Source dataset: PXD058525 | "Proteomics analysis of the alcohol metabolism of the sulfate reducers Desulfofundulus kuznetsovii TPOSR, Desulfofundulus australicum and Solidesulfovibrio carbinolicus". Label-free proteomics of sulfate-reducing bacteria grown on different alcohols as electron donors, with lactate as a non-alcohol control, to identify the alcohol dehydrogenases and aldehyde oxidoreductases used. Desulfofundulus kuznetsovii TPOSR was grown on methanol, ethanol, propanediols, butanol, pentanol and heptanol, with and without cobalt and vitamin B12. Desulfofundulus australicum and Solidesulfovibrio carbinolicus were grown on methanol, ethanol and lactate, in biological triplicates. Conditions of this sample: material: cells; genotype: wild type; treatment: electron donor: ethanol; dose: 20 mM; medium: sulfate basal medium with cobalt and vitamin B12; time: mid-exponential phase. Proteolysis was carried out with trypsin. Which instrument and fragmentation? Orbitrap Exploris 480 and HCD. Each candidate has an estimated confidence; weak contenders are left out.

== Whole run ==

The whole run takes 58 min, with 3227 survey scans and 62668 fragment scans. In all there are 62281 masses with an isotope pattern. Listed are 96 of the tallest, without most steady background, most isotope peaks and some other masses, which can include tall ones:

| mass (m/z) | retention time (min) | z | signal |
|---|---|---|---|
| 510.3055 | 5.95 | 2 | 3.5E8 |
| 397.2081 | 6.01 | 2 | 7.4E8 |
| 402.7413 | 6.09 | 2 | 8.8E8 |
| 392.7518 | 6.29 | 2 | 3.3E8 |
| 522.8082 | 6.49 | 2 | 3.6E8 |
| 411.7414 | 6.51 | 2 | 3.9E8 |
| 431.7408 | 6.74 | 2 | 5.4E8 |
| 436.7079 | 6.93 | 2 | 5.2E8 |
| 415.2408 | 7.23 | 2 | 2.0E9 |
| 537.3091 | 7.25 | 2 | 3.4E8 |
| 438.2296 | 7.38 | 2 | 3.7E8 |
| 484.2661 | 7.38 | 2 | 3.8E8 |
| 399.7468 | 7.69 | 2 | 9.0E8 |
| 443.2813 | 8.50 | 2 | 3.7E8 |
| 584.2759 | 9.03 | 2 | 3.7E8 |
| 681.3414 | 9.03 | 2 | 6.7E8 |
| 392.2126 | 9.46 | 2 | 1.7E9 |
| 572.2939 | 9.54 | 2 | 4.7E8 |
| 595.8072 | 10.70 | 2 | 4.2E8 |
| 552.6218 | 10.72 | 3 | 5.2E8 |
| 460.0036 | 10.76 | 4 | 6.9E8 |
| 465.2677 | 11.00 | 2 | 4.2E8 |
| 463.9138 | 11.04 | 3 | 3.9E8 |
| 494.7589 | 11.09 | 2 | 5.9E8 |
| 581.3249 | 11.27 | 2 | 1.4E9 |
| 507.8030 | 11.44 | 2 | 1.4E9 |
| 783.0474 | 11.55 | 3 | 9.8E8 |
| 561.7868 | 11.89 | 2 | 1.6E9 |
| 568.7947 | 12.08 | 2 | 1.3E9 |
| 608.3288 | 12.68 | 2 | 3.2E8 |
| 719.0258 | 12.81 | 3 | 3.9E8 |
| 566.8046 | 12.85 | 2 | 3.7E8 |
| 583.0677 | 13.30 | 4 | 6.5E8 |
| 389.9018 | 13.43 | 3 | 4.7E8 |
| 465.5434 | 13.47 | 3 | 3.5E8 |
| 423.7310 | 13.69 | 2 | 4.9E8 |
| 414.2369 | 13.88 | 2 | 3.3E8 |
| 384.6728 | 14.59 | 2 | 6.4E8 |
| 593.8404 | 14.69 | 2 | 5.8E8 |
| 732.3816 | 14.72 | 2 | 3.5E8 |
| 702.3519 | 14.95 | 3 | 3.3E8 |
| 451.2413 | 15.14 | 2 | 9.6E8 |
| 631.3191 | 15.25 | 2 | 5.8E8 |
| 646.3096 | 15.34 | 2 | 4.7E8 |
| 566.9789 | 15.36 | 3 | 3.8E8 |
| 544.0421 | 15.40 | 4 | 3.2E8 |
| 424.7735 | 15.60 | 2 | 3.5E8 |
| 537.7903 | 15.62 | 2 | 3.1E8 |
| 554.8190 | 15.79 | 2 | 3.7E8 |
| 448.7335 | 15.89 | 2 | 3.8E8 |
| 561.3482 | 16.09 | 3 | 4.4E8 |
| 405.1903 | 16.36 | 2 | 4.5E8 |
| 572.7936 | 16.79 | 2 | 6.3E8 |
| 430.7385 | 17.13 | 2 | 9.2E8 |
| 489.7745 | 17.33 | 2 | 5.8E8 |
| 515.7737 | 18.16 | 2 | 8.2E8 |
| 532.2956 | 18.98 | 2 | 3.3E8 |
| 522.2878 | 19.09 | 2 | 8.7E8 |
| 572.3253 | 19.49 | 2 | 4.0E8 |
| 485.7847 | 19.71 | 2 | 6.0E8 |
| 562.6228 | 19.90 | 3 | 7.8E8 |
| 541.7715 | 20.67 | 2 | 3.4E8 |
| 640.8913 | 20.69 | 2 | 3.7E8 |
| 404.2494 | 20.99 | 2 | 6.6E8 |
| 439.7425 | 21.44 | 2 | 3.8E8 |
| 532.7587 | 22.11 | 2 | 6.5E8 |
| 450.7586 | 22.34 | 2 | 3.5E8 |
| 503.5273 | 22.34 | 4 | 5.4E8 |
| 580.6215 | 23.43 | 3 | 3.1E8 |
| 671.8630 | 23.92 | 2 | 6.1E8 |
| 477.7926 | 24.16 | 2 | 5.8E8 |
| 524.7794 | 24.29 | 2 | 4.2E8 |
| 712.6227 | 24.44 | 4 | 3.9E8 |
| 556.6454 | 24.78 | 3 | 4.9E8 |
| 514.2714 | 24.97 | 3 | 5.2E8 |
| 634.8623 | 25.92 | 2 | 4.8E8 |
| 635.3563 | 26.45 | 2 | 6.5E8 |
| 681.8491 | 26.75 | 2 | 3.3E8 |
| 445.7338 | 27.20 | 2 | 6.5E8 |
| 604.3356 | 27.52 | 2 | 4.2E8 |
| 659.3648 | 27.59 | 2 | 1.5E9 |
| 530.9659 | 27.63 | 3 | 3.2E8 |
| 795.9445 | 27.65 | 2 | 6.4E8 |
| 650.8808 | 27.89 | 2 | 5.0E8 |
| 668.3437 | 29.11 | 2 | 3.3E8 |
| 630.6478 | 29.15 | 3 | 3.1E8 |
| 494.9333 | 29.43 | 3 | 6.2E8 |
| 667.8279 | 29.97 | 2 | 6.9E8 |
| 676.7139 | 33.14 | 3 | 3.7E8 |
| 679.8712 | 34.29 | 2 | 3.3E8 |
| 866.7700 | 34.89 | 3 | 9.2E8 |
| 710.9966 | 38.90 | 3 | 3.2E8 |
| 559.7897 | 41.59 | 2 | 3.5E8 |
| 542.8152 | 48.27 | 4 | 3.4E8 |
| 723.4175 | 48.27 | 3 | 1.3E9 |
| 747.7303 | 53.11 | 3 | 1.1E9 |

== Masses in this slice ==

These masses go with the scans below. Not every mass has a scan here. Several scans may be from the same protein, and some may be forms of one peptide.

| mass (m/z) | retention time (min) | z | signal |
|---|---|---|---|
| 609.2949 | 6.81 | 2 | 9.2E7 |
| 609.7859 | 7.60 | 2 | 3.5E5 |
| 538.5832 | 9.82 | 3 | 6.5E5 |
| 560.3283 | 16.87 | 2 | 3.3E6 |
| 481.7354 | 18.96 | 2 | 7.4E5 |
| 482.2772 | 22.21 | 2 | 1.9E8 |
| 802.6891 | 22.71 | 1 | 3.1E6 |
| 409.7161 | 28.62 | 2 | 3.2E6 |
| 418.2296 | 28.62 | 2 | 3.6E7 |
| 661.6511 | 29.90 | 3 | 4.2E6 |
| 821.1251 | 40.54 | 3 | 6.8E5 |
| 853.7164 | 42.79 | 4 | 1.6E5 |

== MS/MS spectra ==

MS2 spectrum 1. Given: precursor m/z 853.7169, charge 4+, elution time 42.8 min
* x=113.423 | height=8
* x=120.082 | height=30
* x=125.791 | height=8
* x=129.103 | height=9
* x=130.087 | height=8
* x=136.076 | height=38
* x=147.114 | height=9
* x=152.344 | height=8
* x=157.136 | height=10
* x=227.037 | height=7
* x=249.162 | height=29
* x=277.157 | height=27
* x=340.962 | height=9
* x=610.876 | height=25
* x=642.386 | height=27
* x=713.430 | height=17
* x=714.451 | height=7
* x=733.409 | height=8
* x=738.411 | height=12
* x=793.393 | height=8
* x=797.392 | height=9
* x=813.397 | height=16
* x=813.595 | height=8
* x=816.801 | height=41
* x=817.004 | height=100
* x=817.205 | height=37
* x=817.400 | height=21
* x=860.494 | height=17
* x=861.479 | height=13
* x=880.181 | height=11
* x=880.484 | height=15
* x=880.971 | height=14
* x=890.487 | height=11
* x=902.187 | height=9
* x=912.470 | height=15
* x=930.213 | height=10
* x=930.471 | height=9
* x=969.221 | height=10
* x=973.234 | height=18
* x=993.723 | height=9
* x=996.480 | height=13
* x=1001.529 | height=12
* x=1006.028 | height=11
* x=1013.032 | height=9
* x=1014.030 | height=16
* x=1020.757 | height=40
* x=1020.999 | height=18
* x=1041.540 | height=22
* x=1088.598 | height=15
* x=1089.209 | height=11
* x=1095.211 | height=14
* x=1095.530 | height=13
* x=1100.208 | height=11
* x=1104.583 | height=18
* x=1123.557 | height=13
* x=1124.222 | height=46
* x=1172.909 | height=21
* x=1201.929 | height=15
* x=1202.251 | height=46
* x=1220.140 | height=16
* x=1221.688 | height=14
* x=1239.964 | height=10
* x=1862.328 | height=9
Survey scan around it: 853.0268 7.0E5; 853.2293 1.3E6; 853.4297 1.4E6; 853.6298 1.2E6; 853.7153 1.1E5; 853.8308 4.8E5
Plausible peptides:
* VLKEIRLDGPVPFEQGMDVTVDIFAPGEIVK, highly likely
From: Large ribosomal subunit protein uL3 (rplC, A0A4P6HMJ8, Solidesulfovibrio carbinolicus)
What each peak is:
immonium F 120.082
y6 642.386
b11^2+ 610.876
b20-17^2+ 1104.583
y7 713.430
y8 860.494
b22^2+ 1220.140
y10 1088.598
b15^2+ 861.479
b18^2+ 1013.032
y1-18 129.103
y1 147.114
y1-17 130.087

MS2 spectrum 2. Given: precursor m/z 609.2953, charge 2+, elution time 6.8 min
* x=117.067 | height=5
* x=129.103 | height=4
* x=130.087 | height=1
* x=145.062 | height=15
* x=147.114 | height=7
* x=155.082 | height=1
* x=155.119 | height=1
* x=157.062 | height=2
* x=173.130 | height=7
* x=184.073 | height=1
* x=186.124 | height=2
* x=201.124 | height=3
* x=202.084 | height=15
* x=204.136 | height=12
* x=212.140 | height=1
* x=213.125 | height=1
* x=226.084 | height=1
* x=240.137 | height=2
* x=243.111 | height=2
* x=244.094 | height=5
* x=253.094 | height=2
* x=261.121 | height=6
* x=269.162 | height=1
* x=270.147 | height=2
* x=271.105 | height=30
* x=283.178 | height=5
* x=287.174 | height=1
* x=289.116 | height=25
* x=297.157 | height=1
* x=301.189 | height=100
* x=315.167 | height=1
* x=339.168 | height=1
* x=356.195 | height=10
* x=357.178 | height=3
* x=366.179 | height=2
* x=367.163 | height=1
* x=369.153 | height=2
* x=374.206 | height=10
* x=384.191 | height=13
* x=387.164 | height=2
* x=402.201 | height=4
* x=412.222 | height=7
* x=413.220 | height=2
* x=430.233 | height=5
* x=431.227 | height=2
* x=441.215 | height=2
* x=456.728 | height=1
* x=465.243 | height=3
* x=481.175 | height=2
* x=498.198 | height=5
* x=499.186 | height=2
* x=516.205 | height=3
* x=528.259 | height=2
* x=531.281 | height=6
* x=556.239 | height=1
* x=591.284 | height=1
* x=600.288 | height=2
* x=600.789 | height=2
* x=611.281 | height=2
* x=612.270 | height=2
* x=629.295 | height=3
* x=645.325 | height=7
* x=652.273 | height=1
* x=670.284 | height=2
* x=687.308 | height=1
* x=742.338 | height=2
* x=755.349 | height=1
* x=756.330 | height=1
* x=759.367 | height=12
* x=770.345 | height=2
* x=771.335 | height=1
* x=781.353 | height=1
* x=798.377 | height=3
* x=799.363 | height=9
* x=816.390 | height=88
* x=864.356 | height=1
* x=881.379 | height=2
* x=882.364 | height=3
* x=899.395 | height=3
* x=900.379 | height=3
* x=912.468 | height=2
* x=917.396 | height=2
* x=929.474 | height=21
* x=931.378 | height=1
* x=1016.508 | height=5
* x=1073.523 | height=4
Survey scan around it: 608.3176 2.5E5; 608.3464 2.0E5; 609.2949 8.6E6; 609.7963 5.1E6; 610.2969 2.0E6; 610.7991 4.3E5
Plausible peptides:
* SGGSIGNNTEPGK, almost certain
From: Large ribosomal subunit protein uL3 (rplC, A0A4P6HMJ8, Solidesulfovibrio carbinolicus)
What each peak is:
y3 301.189
y8 816.390
b4-18 271.105
b4 289.116
y9 929.474
b2 145.062
b3 202.084
b5-18 384.191
y2 204.136
y7 759.367
a5 374.206
y8-17 799.363
y4-18 412.222
y6 645.325
y1 147.114
int. SI-28 173.130
a4 261.121
y5 531.281
a2 117.067
y3-18 283.178
y10 1016.508
y4 430.233
y11 1073.523
b5 402.201
y1-18 129.103
y9^2+ 465.243
b10-18 899.395
b10-17 900.379
y8-18 798.377
int. SI 201.124
b6-18 441.215
y11-18^2+ 528.259
b10 917.396
b8-17 670.284
y7-17 742.338
y2-18 186.124
int. GNNT 387.164
precursor-18^2+ isotope 600.789
precursor-18^2+ 600.288
b9-18 770.345
b7-17 556.239
b9-17 771.335
b3-18 184.073
int. PG 155.082
y1-17 130.087
y9-17^2+ 456.728
int. GGSI 315.167
b8 687.308

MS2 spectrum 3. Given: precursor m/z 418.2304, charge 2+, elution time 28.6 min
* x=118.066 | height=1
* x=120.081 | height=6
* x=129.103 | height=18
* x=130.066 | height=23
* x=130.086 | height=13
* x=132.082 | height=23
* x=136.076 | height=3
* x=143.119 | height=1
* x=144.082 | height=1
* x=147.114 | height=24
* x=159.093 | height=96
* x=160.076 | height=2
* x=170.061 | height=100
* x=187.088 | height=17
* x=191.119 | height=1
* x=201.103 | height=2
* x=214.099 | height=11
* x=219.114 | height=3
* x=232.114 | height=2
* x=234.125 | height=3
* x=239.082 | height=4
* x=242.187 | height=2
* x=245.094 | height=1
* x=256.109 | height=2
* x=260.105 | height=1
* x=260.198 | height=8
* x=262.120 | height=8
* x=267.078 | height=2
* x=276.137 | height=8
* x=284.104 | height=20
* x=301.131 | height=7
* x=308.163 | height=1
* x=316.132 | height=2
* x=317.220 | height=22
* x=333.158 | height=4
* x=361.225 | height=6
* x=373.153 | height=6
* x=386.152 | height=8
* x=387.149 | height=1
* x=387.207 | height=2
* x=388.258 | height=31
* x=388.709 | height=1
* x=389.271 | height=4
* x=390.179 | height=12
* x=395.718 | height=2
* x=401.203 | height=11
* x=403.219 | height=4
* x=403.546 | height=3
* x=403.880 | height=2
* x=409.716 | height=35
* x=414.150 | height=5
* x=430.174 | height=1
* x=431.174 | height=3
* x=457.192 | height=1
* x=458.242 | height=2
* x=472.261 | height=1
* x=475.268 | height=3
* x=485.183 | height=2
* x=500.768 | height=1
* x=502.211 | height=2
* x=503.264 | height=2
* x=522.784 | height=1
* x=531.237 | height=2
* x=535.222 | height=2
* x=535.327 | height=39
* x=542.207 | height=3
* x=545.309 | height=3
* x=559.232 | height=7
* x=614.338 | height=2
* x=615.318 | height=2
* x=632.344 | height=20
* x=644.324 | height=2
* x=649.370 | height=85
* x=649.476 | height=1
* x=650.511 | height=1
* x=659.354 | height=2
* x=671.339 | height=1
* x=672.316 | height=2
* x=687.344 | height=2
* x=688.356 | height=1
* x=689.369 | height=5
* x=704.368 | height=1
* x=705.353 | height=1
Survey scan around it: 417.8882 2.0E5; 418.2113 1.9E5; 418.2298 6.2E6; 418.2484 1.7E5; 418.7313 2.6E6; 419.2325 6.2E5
Plausible peptides:
* WNFAGLK, almost certain
From: Large ribosomal subunit protein uL3 (rplC, A0A4P6HMJ8, Solidesulfovibrio carbinolicus)
What each peak is:
immonium W 159.093
y6 649.370
y5 535.327
precursor-17^2+ 409.716
y4 388.258
y1 147.114
y3 317.220
b2-17 284.104
y6-17 632.344
y1-18 129.103
y1-17 130.086
int. NFAG 390.179
int. FAG 276.137
int. NF 262.120
y2 260.198
b5-17 559.232
b2 301.131
immonium F 120.081
int. NFA 333.158
int. NF-28 234.125
b3-17 431.174
int. FA 219.114
b4-17 502.211
b6-17 672.316
y2-18 242.187
b6-18 671.339
int. FA-28 191.119

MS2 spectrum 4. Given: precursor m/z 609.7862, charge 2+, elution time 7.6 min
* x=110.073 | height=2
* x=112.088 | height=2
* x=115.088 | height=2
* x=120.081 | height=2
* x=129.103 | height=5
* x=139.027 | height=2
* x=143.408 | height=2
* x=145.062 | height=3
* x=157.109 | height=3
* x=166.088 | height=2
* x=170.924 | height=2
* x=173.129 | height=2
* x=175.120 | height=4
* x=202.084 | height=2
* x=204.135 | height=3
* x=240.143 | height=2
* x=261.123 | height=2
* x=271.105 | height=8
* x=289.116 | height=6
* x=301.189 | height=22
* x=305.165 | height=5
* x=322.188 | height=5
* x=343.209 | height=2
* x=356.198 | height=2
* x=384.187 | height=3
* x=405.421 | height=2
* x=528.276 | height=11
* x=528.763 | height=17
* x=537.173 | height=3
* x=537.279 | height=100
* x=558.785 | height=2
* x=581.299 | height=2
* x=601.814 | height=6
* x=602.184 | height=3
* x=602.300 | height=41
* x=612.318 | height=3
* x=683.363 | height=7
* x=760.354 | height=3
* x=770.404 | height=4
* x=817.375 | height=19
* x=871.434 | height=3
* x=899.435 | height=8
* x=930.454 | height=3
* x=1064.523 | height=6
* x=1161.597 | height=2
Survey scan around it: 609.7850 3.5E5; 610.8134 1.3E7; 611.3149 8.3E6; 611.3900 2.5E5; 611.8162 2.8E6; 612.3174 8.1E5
Against scan 2, the neutral mass is about 0.98 Da heavier. Recurring here: that scan's b2, b3, b4, y2 and y3. Moved by the same mass: that scan's y7 to 760.354, y8 to 817.375, y9 to 930.454.
Plausible peptides:
* SGGSIGN[Deamidated]NTEPGK, about even
* SGGSIGNN[Deamidated]TEPGK, about even
Same sequence; the site is what is uncertain.
From: Large ribosomal subunit protein uL3 (rplC, A0A4P6HMJ8, Solidesulfovibrio carbinolicus)
What each peak is (first sequence):
y3 301.189
y8 817.375
b4-18 271.105
b4 289.116
y1-18 129.103
b2 145.062
y2 204.135
b5-18 384.187
y9 930.454
y7 760.354
a4 261.123
b3 202.084

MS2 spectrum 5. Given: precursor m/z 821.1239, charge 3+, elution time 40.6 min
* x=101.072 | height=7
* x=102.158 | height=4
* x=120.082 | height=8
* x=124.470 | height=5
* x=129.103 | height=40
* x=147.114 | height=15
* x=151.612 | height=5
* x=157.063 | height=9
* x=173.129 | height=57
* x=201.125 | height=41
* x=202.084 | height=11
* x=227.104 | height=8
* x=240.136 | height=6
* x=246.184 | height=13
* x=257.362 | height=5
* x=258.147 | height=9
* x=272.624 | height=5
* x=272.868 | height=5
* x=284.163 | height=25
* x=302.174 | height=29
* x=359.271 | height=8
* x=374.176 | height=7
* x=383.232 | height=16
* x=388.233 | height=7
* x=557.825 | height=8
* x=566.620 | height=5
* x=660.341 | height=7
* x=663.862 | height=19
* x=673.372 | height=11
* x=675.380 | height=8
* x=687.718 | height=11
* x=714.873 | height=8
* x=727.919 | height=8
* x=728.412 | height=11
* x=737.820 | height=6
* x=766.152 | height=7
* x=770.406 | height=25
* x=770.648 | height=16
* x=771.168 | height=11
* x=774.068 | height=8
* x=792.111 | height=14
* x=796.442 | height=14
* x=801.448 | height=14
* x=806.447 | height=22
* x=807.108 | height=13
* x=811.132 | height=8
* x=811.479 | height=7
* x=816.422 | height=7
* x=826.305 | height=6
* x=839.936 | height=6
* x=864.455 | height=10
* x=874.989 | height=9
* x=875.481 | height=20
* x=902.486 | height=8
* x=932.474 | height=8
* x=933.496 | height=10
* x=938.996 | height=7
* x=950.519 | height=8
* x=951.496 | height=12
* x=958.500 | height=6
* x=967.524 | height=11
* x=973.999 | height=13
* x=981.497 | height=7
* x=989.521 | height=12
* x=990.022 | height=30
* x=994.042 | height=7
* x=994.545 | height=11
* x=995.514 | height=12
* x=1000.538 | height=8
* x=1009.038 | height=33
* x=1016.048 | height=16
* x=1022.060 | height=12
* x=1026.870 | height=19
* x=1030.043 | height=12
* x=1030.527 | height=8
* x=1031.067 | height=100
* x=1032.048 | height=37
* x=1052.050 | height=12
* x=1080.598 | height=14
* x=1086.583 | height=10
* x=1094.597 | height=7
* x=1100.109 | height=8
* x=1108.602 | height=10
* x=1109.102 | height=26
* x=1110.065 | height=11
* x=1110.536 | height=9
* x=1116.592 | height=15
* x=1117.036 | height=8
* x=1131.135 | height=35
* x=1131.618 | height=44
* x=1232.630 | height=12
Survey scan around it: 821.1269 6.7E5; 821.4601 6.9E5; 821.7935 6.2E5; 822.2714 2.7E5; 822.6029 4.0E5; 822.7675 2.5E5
Plausible peptides:
* TVTVPSITVVDVRPEMNLILVK with a calcium ion in place of two protons (+37.947 Da); the site is not settled, about even
From: Large ribosomal subunit protein uL3 (rplC, A0A4P6HMJ8, Solidesulfovibrio carbinolicus), if the peptide is right
What each peak is:
y18^2+ 1031.067
a2 173.129
b2 201.125
y1-18 129.103
y20^2+ 1131.135
b3 302.174
b3-18 284.163
b4-18 383.232
y1 147.114
y19^2+ 1080.598
y2 246.184
b18^2+ 995.514
y18-18^2+ 1022.060
b19^2+ 1052.050
b20^2+ 1108.602
y3 359.271
y11^2+ 675.380
b11-18 1094.597
b15^2+ 816.422

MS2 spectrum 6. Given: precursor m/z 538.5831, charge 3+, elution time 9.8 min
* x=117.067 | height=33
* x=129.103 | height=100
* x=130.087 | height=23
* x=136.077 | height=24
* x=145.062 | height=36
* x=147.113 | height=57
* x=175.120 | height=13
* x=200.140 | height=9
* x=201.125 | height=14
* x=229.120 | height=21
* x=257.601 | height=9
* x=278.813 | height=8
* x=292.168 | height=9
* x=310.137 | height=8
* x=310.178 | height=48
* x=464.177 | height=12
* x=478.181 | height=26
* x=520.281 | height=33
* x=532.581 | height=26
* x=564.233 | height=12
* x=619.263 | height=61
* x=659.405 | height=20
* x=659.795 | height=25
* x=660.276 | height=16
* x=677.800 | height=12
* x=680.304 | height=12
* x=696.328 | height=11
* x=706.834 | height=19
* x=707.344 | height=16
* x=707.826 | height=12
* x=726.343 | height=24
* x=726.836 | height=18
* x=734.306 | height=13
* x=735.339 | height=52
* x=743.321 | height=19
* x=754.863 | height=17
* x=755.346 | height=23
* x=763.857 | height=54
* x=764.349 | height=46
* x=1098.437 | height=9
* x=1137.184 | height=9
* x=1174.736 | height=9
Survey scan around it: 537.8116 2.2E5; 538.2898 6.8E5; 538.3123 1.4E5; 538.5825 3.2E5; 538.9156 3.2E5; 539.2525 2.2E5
Plausible peptides:
* SGGSIGNNTEPGKVMK with a calcium ion in place of two protons (+37.947 Da); the site is not settled, about even
From: Large ribosomal subunit protein uL3 (rplC, A0A4P6HMJ8, Solidesulfovibrio carbinolicus), if the peptide is right
What each peak is:
y1-18 129.103
b13^2+ 619.263
y1 147.113
y15^2+ 763.857
y14^2+ 735.339
b2 145.062
a2 117.067
precursor-18^3+ 532.581
b14-18^2+ 659.795
y14-18^2+ 726.343
y1-17 130.087
y15-17^2+ 755.346
y6 659.405
y13^2+ 706.834
y14-17^2+ 726.836
b14-17^2+ 660.276
int. SI 201.125

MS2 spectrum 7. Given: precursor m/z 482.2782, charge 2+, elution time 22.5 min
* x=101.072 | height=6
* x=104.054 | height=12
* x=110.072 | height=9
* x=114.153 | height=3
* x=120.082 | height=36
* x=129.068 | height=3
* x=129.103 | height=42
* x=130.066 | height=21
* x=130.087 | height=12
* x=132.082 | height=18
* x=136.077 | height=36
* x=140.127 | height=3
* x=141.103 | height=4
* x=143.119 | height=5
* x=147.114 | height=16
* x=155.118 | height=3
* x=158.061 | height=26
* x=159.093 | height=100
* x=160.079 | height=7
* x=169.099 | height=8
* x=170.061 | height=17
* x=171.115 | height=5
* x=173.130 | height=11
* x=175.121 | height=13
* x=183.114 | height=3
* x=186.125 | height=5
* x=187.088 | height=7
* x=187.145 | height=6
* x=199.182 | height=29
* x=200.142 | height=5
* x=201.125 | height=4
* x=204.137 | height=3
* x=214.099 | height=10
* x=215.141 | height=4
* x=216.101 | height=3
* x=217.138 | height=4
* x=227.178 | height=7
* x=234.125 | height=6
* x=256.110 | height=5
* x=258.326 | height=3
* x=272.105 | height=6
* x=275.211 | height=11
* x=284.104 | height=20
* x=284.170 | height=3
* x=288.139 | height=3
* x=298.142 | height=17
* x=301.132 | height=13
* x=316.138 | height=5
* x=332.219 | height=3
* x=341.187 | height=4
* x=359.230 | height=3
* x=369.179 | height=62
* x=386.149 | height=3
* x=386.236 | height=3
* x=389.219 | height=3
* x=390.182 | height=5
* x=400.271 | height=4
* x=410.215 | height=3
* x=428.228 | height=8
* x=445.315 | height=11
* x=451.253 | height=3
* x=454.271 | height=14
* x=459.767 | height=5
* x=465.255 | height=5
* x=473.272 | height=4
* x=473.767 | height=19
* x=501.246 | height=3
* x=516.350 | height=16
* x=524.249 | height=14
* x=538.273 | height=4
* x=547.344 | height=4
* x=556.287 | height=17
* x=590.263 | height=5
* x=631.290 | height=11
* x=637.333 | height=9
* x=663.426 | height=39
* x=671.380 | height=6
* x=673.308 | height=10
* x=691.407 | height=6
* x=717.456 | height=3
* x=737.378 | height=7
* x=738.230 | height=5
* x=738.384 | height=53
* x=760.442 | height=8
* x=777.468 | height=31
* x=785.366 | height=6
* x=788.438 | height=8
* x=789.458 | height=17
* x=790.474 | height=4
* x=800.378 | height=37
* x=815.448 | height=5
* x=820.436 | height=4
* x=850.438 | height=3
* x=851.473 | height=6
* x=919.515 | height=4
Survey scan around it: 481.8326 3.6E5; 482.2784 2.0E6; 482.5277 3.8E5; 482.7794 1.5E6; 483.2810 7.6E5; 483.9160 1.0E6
Relative to scan 3, the neutral mass is about 128.10 Da heavier. The peaks in common include scan 3's b2 and y1. Shifted by that mass: scan 3's y3 to 445.315 (y4 here), y4 to 516.350 (y5 here), y5 to 663.426 (y6 here), y6 to 777.468 (y7 here).
Plausible peptides:
* WNFAGLKK, almost certain
From: Large ribosomal subunit protein uL3 (rplC, A0A4P6HMJ8, Solidesulfovibrio carbinolicus)
What each peak is:
immonium W 159.093
y1-18 129.103
y6 663.426
immonium F 120.082
y7 777.468
b2-17 284.104
precursor-17^2+ 473.767
y5 516.350
y1 147.114
b2 301.132
y1-17 130.087
y4 445.315
y2 275.211
y7-17 760.442
int. NFAG 390.182
precursor-18^2+ 473.272
int. FAGL 389.219
y6^2+ 332.219

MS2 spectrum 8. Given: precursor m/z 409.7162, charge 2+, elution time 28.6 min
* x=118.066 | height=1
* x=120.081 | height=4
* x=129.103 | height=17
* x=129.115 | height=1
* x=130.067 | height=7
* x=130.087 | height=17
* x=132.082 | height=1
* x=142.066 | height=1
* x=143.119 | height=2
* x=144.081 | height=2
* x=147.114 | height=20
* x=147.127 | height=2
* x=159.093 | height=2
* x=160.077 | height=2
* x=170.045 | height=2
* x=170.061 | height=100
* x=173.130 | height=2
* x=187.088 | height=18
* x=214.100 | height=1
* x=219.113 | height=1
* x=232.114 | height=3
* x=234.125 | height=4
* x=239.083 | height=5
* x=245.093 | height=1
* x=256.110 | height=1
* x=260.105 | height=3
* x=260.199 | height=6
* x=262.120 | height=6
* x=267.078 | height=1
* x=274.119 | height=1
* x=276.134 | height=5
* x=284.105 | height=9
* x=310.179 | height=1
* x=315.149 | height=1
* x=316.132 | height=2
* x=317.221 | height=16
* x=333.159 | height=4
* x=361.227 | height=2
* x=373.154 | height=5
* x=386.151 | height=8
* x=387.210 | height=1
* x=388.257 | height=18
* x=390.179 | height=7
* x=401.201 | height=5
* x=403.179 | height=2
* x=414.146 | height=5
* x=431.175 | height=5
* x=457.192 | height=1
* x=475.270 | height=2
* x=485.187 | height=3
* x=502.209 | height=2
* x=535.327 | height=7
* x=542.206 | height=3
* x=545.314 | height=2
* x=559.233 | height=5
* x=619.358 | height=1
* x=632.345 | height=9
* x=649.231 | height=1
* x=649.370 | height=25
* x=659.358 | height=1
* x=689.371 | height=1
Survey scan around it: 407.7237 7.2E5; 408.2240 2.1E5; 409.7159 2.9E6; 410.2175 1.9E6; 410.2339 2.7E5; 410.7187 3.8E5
Relative to scan 3, the neutral mass is about 17.03 Da lighter. The peaks in common include that scan's y1, y2, y3, y4 and y5. Moved by the same mass: that scan's b2 to 284.105, y6 to 632.345.
Plausible peptides:
* WN[Ammonia-loss]FAGLK, more likely than not
From: Large ribosomal subunit protein uL3 (rplC, A0A4P6HMJ8, Solidesulfovibrio carbinolicus), if the peptide is right
What each peak is:
y1 147.114
y4 388.257
y1-17 130.087
y1-18 129.103
y3 317.221
y6 632.345
b2 284.105
y5 535.327
y2 260.199
b3-17 414.146
b5 559.233
precursor-17^2+ 401.201
int. FAG 276.134
b3 431.175
int. N[Ammonia-loss]FAG 373.154
immonium F 120.081
b5-17 542.206
b4-17 485.187
immonium W 159.093
b4 502.209
a3 403.179
int. N[Ammonia-loss]FA 316.132
b2-17 267.078
a2 256.110

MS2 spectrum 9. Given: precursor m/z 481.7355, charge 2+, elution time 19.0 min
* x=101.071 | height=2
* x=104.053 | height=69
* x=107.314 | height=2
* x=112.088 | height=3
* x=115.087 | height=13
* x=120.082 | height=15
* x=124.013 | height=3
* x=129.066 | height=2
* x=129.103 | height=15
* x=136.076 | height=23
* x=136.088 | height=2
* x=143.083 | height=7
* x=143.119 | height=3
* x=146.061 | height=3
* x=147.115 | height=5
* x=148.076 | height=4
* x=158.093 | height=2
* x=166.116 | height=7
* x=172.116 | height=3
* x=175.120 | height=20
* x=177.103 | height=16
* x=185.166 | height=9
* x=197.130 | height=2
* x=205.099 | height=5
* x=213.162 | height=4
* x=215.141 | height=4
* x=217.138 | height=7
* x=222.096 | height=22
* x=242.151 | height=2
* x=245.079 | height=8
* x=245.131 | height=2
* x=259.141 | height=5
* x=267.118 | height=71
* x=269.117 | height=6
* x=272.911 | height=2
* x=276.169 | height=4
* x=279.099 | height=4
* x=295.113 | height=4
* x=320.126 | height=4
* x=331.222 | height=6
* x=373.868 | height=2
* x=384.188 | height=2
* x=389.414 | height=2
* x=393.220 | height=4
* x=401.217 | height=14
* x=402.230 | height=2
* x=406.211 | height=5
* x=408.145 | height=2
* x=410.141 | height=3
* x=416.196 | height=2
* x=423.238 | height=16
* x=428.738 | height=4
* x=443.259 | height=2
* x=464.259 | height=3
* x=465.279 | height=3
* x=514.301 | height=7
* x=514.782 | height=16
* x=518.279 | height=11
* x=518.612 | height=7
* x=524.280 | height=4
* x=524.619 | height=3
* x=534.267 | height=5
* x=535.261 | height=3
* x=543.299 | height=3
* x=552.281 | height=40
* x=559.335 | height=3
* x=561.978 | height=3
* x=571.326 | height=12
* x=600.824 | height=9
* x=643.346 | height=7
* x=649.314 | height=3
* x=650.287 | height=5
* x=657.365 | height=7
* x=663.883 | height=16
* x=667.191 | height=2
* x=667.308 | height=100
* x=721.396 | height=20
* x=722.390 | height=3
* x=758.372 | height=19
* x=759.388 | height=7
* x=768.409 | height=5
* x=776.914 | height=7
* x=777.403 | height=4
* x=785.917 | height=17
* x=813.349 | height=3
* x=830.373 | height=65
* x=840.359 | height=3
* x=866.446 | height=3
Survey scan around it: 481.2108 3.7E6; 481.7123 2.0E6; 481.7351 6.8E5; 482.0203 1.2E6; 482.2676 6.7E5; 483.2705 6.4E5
Plausible peptides:
* GFDEIPER, more likely than not
From: Large ribosomal subunit protein uL3 (rplC, A0A4P6HMJ8, Solidesulfovibrio carbinolicus), if the peptide is right
What each peak is:
y1 175.120
y6 758.372
a2 177.103
immonium F 120.082
y3 401.217
y5 643.346
y4 514.301
b2 205.099
b3 320.126
immonium R-17 112.088
y3-17 384.188
y1-17 158.093

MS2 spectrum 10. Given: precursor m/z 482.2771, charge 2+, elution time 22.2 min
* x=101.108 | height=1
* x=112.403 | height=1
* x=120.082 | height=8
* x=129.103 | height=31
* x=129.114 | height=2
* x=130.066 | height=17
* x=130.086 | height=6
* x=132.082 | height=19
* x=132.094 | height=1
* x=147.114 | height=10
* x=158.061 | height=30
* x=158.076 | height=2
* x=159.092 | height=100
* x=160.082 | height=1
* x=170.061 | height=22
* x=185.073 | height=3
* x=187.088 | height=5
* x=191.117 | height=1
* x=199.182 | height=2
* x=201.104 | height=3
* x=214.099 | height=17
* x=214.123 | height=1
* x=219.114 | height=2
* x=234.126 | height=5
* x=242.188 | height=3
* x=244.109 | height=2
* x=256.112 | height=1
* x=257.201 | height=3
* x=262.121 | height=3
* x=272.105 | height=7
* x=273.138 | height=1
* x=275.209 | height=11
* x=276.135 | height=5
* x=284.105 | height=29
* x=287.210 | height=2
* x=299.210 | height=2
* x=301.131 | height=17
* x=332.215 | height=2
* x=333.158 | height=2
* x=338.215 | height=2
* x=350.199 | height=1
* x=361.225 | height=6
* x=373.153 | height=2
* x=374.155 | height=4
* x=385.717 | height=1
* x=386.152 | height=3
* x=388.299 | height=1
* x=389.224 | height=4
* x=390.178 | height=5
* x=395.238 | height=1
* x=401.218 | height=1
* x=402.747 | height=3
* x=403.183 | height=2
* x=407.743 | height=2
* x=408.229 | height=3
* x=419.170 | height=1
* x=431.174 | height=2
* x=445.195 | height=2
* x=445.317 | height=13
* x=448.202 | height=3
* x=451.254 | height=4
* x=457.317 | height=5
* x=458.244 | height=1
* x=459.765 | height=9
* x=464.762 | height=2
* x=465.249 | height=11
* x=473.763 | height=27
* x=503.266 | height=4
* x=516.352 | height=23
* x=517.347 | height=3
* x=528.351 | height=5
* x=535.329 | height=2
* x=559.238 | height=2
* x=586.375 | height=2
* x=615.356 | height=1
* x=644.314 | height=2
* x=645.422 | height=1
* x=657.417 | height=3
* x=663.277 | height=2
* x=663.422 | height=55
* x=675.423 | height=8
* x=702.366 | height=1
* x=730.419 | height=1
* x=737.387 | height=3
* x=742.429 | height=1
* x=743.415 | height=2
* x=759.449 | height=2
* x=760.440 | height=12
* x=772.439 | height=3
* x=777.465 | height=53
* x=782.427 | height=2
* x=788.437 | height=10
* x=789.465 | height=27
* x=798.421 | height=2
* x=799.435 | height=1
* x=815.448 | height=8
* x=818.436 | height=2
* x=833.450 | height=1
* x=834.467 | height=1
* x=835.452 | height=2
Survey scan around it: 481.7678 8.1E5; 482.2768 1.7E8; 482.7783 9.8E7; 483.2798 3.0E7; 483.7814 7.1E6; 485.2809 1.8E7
The same precursor as scan 7 and at about the same time. Recurring here: scan 7's b2, y1, y2, y4, y5, y6, y6^2+ and y7.
Plausible peptides:
* WNFAGLKK, almost certain
From: Large ribosomal subunit protein uL3 (rplC, A0A4P6HMJ8, Solidesulfovibrio carbinolicus)
What each peak is:
immonium W 159.092
y6 663.422
y7 777.465
y1-18 129.103
b2-17 284.105
precursor-17^2+ 473.763
y5 516.352
b2 301.131
y4 445.317
y7-17 760.440
y2 275.209
y1 147.114
immonium F 120.082
y1-17 130.086
int. NFAG 390.178
int. FAG 276.135
int. NF-28 234.126
b3 448.202
y2-18 257.201
int. LK 242.188
int. NF 262.121
int. FA 219.114
b3-17 431.174
b5-17 559.238
int. NFA 333.158
int. GLK 299.210
y6^2+ 332.215
b7-18 799.435
immonium K 101.108
int. FA-28 191.117
a2 273.138

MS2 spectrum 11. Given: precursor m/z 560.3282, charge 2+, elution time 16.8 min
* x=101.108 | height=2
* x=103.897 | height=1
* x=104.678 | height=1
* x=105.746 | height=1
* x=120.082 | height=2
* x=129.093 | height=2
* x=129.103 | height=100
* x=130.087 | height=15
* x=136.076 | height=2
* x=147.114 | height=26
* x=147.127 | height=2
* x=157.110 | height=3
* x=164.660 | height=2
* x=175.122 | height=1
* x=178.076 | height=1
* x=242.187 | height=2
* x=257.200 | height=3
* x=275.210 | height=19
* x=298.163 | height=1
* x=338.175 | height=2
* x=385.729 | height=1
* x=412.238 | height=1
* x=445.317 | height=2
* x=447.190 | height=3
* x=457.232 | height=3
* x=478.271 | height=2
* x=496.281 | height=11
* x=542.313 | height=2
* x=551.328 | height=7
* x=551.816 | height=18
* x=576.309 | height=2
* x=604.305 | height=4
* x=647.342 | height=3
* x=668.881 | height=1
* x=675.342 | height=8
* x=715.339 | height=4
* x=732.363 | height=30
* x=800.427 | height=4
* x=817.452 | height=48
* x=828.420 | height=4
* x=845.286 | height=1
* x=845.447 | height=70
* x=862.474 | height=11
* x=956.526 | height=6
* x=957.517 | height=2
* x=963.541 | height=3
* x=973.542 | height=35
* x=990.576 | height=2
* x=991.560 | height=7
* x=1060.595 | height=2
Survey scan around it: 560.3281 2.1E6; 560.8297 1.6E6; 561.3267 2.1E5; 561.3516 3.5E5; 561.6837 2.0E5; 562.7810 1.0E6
Compared with scan 7, this peptide measures about 156.10 Da heavier. The peaks in common include scan 7's y1, y2 and y4. Shifted by that mass: that scan's b2 to 457.232 (b3 here).
Plausible peptides:
* RWNFAGLKK, almost certain
From: Large ribosomal subunit protein uL3 (rplC, A0A4P6HMJ8, Solidesulfovibrio carbinolicus)
What each peak is:
y1-18 129.103
b7 845.447
a7 817.452
b8 973.542
b6 732.363
y1 147.114
y2 275.210
precursor-17^2+ 551.816
y1-17 130.087
b5 675.342
precursor-18^2+ 551.328
b8-17 956.526
b4 604.305
b7-17 828.420
b6-17 715.339
y2-18 257.200
b3 457.232
y8 963.541
a5 647.342
int. LK 242.187
immonium F 120.082
b8-18^2+ 478.271
a4 576.309
b5^2+ 338.175
y4 445.317
immonium K 101.108

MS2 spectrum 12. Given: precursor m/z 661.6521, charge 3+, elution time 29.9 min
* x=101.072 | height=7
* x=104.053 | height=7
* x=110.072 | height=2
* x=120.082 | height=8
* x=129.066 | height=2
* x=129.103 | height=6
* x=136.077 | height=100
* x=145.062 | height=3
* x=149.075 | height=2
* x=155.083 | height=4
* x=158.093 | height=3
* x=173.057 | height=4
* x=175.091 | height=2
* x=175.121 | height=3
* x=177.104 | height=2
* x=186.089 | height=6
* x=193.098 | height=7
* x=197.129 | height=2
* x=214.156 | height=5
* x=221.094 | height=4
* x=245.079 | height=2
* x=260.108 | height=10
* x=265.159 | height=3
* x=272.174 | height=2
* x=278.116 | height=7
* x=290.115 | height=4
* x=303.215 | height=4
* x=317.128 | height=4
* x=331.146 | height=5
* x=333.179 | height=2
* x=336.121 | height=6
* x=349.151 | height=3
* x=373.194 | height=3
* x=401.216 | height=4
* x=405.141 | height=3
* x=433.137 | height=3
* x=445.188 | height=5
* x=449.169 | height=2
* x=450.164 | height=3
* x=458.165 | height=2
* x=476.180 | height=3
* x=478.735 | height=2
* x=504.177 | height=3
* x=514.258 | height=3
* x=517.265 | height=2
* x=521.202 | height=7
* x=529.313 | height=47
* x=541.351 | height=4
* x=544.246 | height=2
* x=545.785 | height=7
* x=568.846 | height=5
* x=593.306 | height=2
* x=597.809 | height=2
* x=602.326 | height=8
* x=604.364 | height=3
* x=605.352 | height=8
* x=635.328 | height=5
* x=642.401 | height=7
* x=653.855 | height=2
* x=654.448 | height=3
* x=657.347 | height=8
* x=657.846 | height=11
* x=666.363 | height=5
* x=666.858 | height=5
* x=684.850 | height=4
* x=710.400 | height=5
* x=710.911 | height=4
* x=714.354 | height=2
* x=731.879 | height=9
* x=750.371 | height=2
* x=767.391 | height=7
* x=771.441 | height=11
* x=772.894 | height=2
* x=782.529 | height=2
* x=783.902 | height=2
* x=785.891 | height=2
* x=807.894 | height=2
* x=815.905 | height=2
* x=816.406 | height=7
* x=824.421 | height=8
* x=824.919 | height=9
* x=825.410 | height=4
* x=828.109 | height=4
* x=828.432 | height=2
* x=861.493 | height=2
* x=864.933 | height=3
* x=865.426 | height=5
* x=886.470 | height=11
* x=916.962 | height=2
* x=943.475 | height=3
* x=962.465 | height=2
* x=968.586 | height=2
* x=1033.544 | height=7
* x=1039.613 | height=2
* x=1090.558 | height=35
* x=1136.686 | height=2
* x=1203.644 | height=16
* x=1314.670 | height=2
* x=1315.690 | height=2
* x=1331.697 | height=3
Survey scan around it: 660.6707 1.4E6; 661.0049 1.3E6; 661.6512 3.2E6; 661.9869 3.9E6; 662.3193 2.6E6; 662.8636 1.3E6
Plausible peptides:
* DGYNAMQIGFDEIPERK, almost certain
From: Large ribosomal subunit protein uL3 (rplC, A0A4P6HMJ8, Solidesulfovibrio carbinolicus)
What each peak is:
immonium Y 136.077
y4 529.313
y9 1090.558
y10 1203.644
y7 886.470
y6 771.441
y11-17^2+ 657.846
int. MQ 260.108
y12^2+ 731.879
y14^2+ isotope 824.919
immonium F 120.082
y10^2+ 602.326
y11-18^2+ 657.347
y14^2+ 824.421
y13^2+ 767.391
immonium M 104.053
y9^2+ 545.785
immonium Q 101.072
b5 521.202
y5 642.401
y8 1033.544
int. NA 186.089
y1-18 129.103
b3 336.121
int. AMQ 331.146
int. NAMQ 445.188
y11^2+ 666.363
int. NAM 317.128
y2 303.215
b2 173.057
b5-17 504.177
y4^2+ 265.159
a2 145.062
y11 1331.697
b4 450.164
int. NA-28 158.093
int. YNA 349.151
b4-17 433.137
int. MQI 373.194
y11-17 1314.670
int. DE 245.079
y8^2+ 517.265
y14-17^2+ 815.905
int. GFDE 449.169
Another precursor seems to contribute: YGGYQGMAHFLPDAPAGEKLAVVPR (4+), giving y1 175.121, b2 221.094, y2 272.174, b3 278.116, y5 541.351, y7 782.529, y11 1136.686

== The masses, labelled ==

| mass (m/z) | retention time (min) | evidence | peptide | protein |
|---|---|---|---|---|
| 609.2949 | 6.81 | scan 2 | SGGSIGNNTEPGK | rplC |
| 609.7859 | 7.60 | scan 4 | SGGSIGN[Deamidated]NTEPGK (site uncertain) | rplC |
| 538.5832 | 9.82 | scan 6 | SGGSIGNNTEPGKVMK with a calcium ion in place of two protons (+37.947 Da) (unlocalised) (only a guess) | rplC, if the peptide is right |
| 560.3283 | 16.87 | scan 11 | RWNFAGLKK | rplC |
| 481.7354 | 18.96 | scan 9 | GFDEIPER (uncertain) | rplC, if the peptide is right |
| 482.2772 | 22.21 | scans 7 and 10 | WNFAGLKK | rplC |
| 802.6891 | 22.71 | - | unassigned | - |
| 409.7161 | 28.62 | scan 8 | WN[Ammonia-loss]FAGLK (uncertain) | rplC, if the peptide is right |
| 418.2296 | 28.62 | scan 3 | WNFAGLK | rplC |
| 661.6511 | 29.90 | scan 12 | DGYNAMQIGFDEIPERK | rplC |
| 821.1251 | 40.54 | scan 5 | TVTVPSITVVDVRPEMNLILVK and a calcium ion in place of two protons (+37.947 Da), position not fixed by the fragments (only a guess) | rplC, if the peptide is right |
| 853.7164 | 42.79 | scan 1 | VLKEIRLDGPVPFEQGMDVTVDIFAPGEIVK | rplC |

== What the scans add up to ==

- Scans 1, 2, 3, 4, 7, 10, 11 and 12: 6 peptides of Large ribosomal subunit protein uL3 (rplC, A0A4P6HMJ8, Solidesulfovibrio carbinolicus). These scans cover residues 46-62, 81-111, 127-135 and 145-157 of its 210 residues. Scans 5, 6, 8 and 9 may belong here too.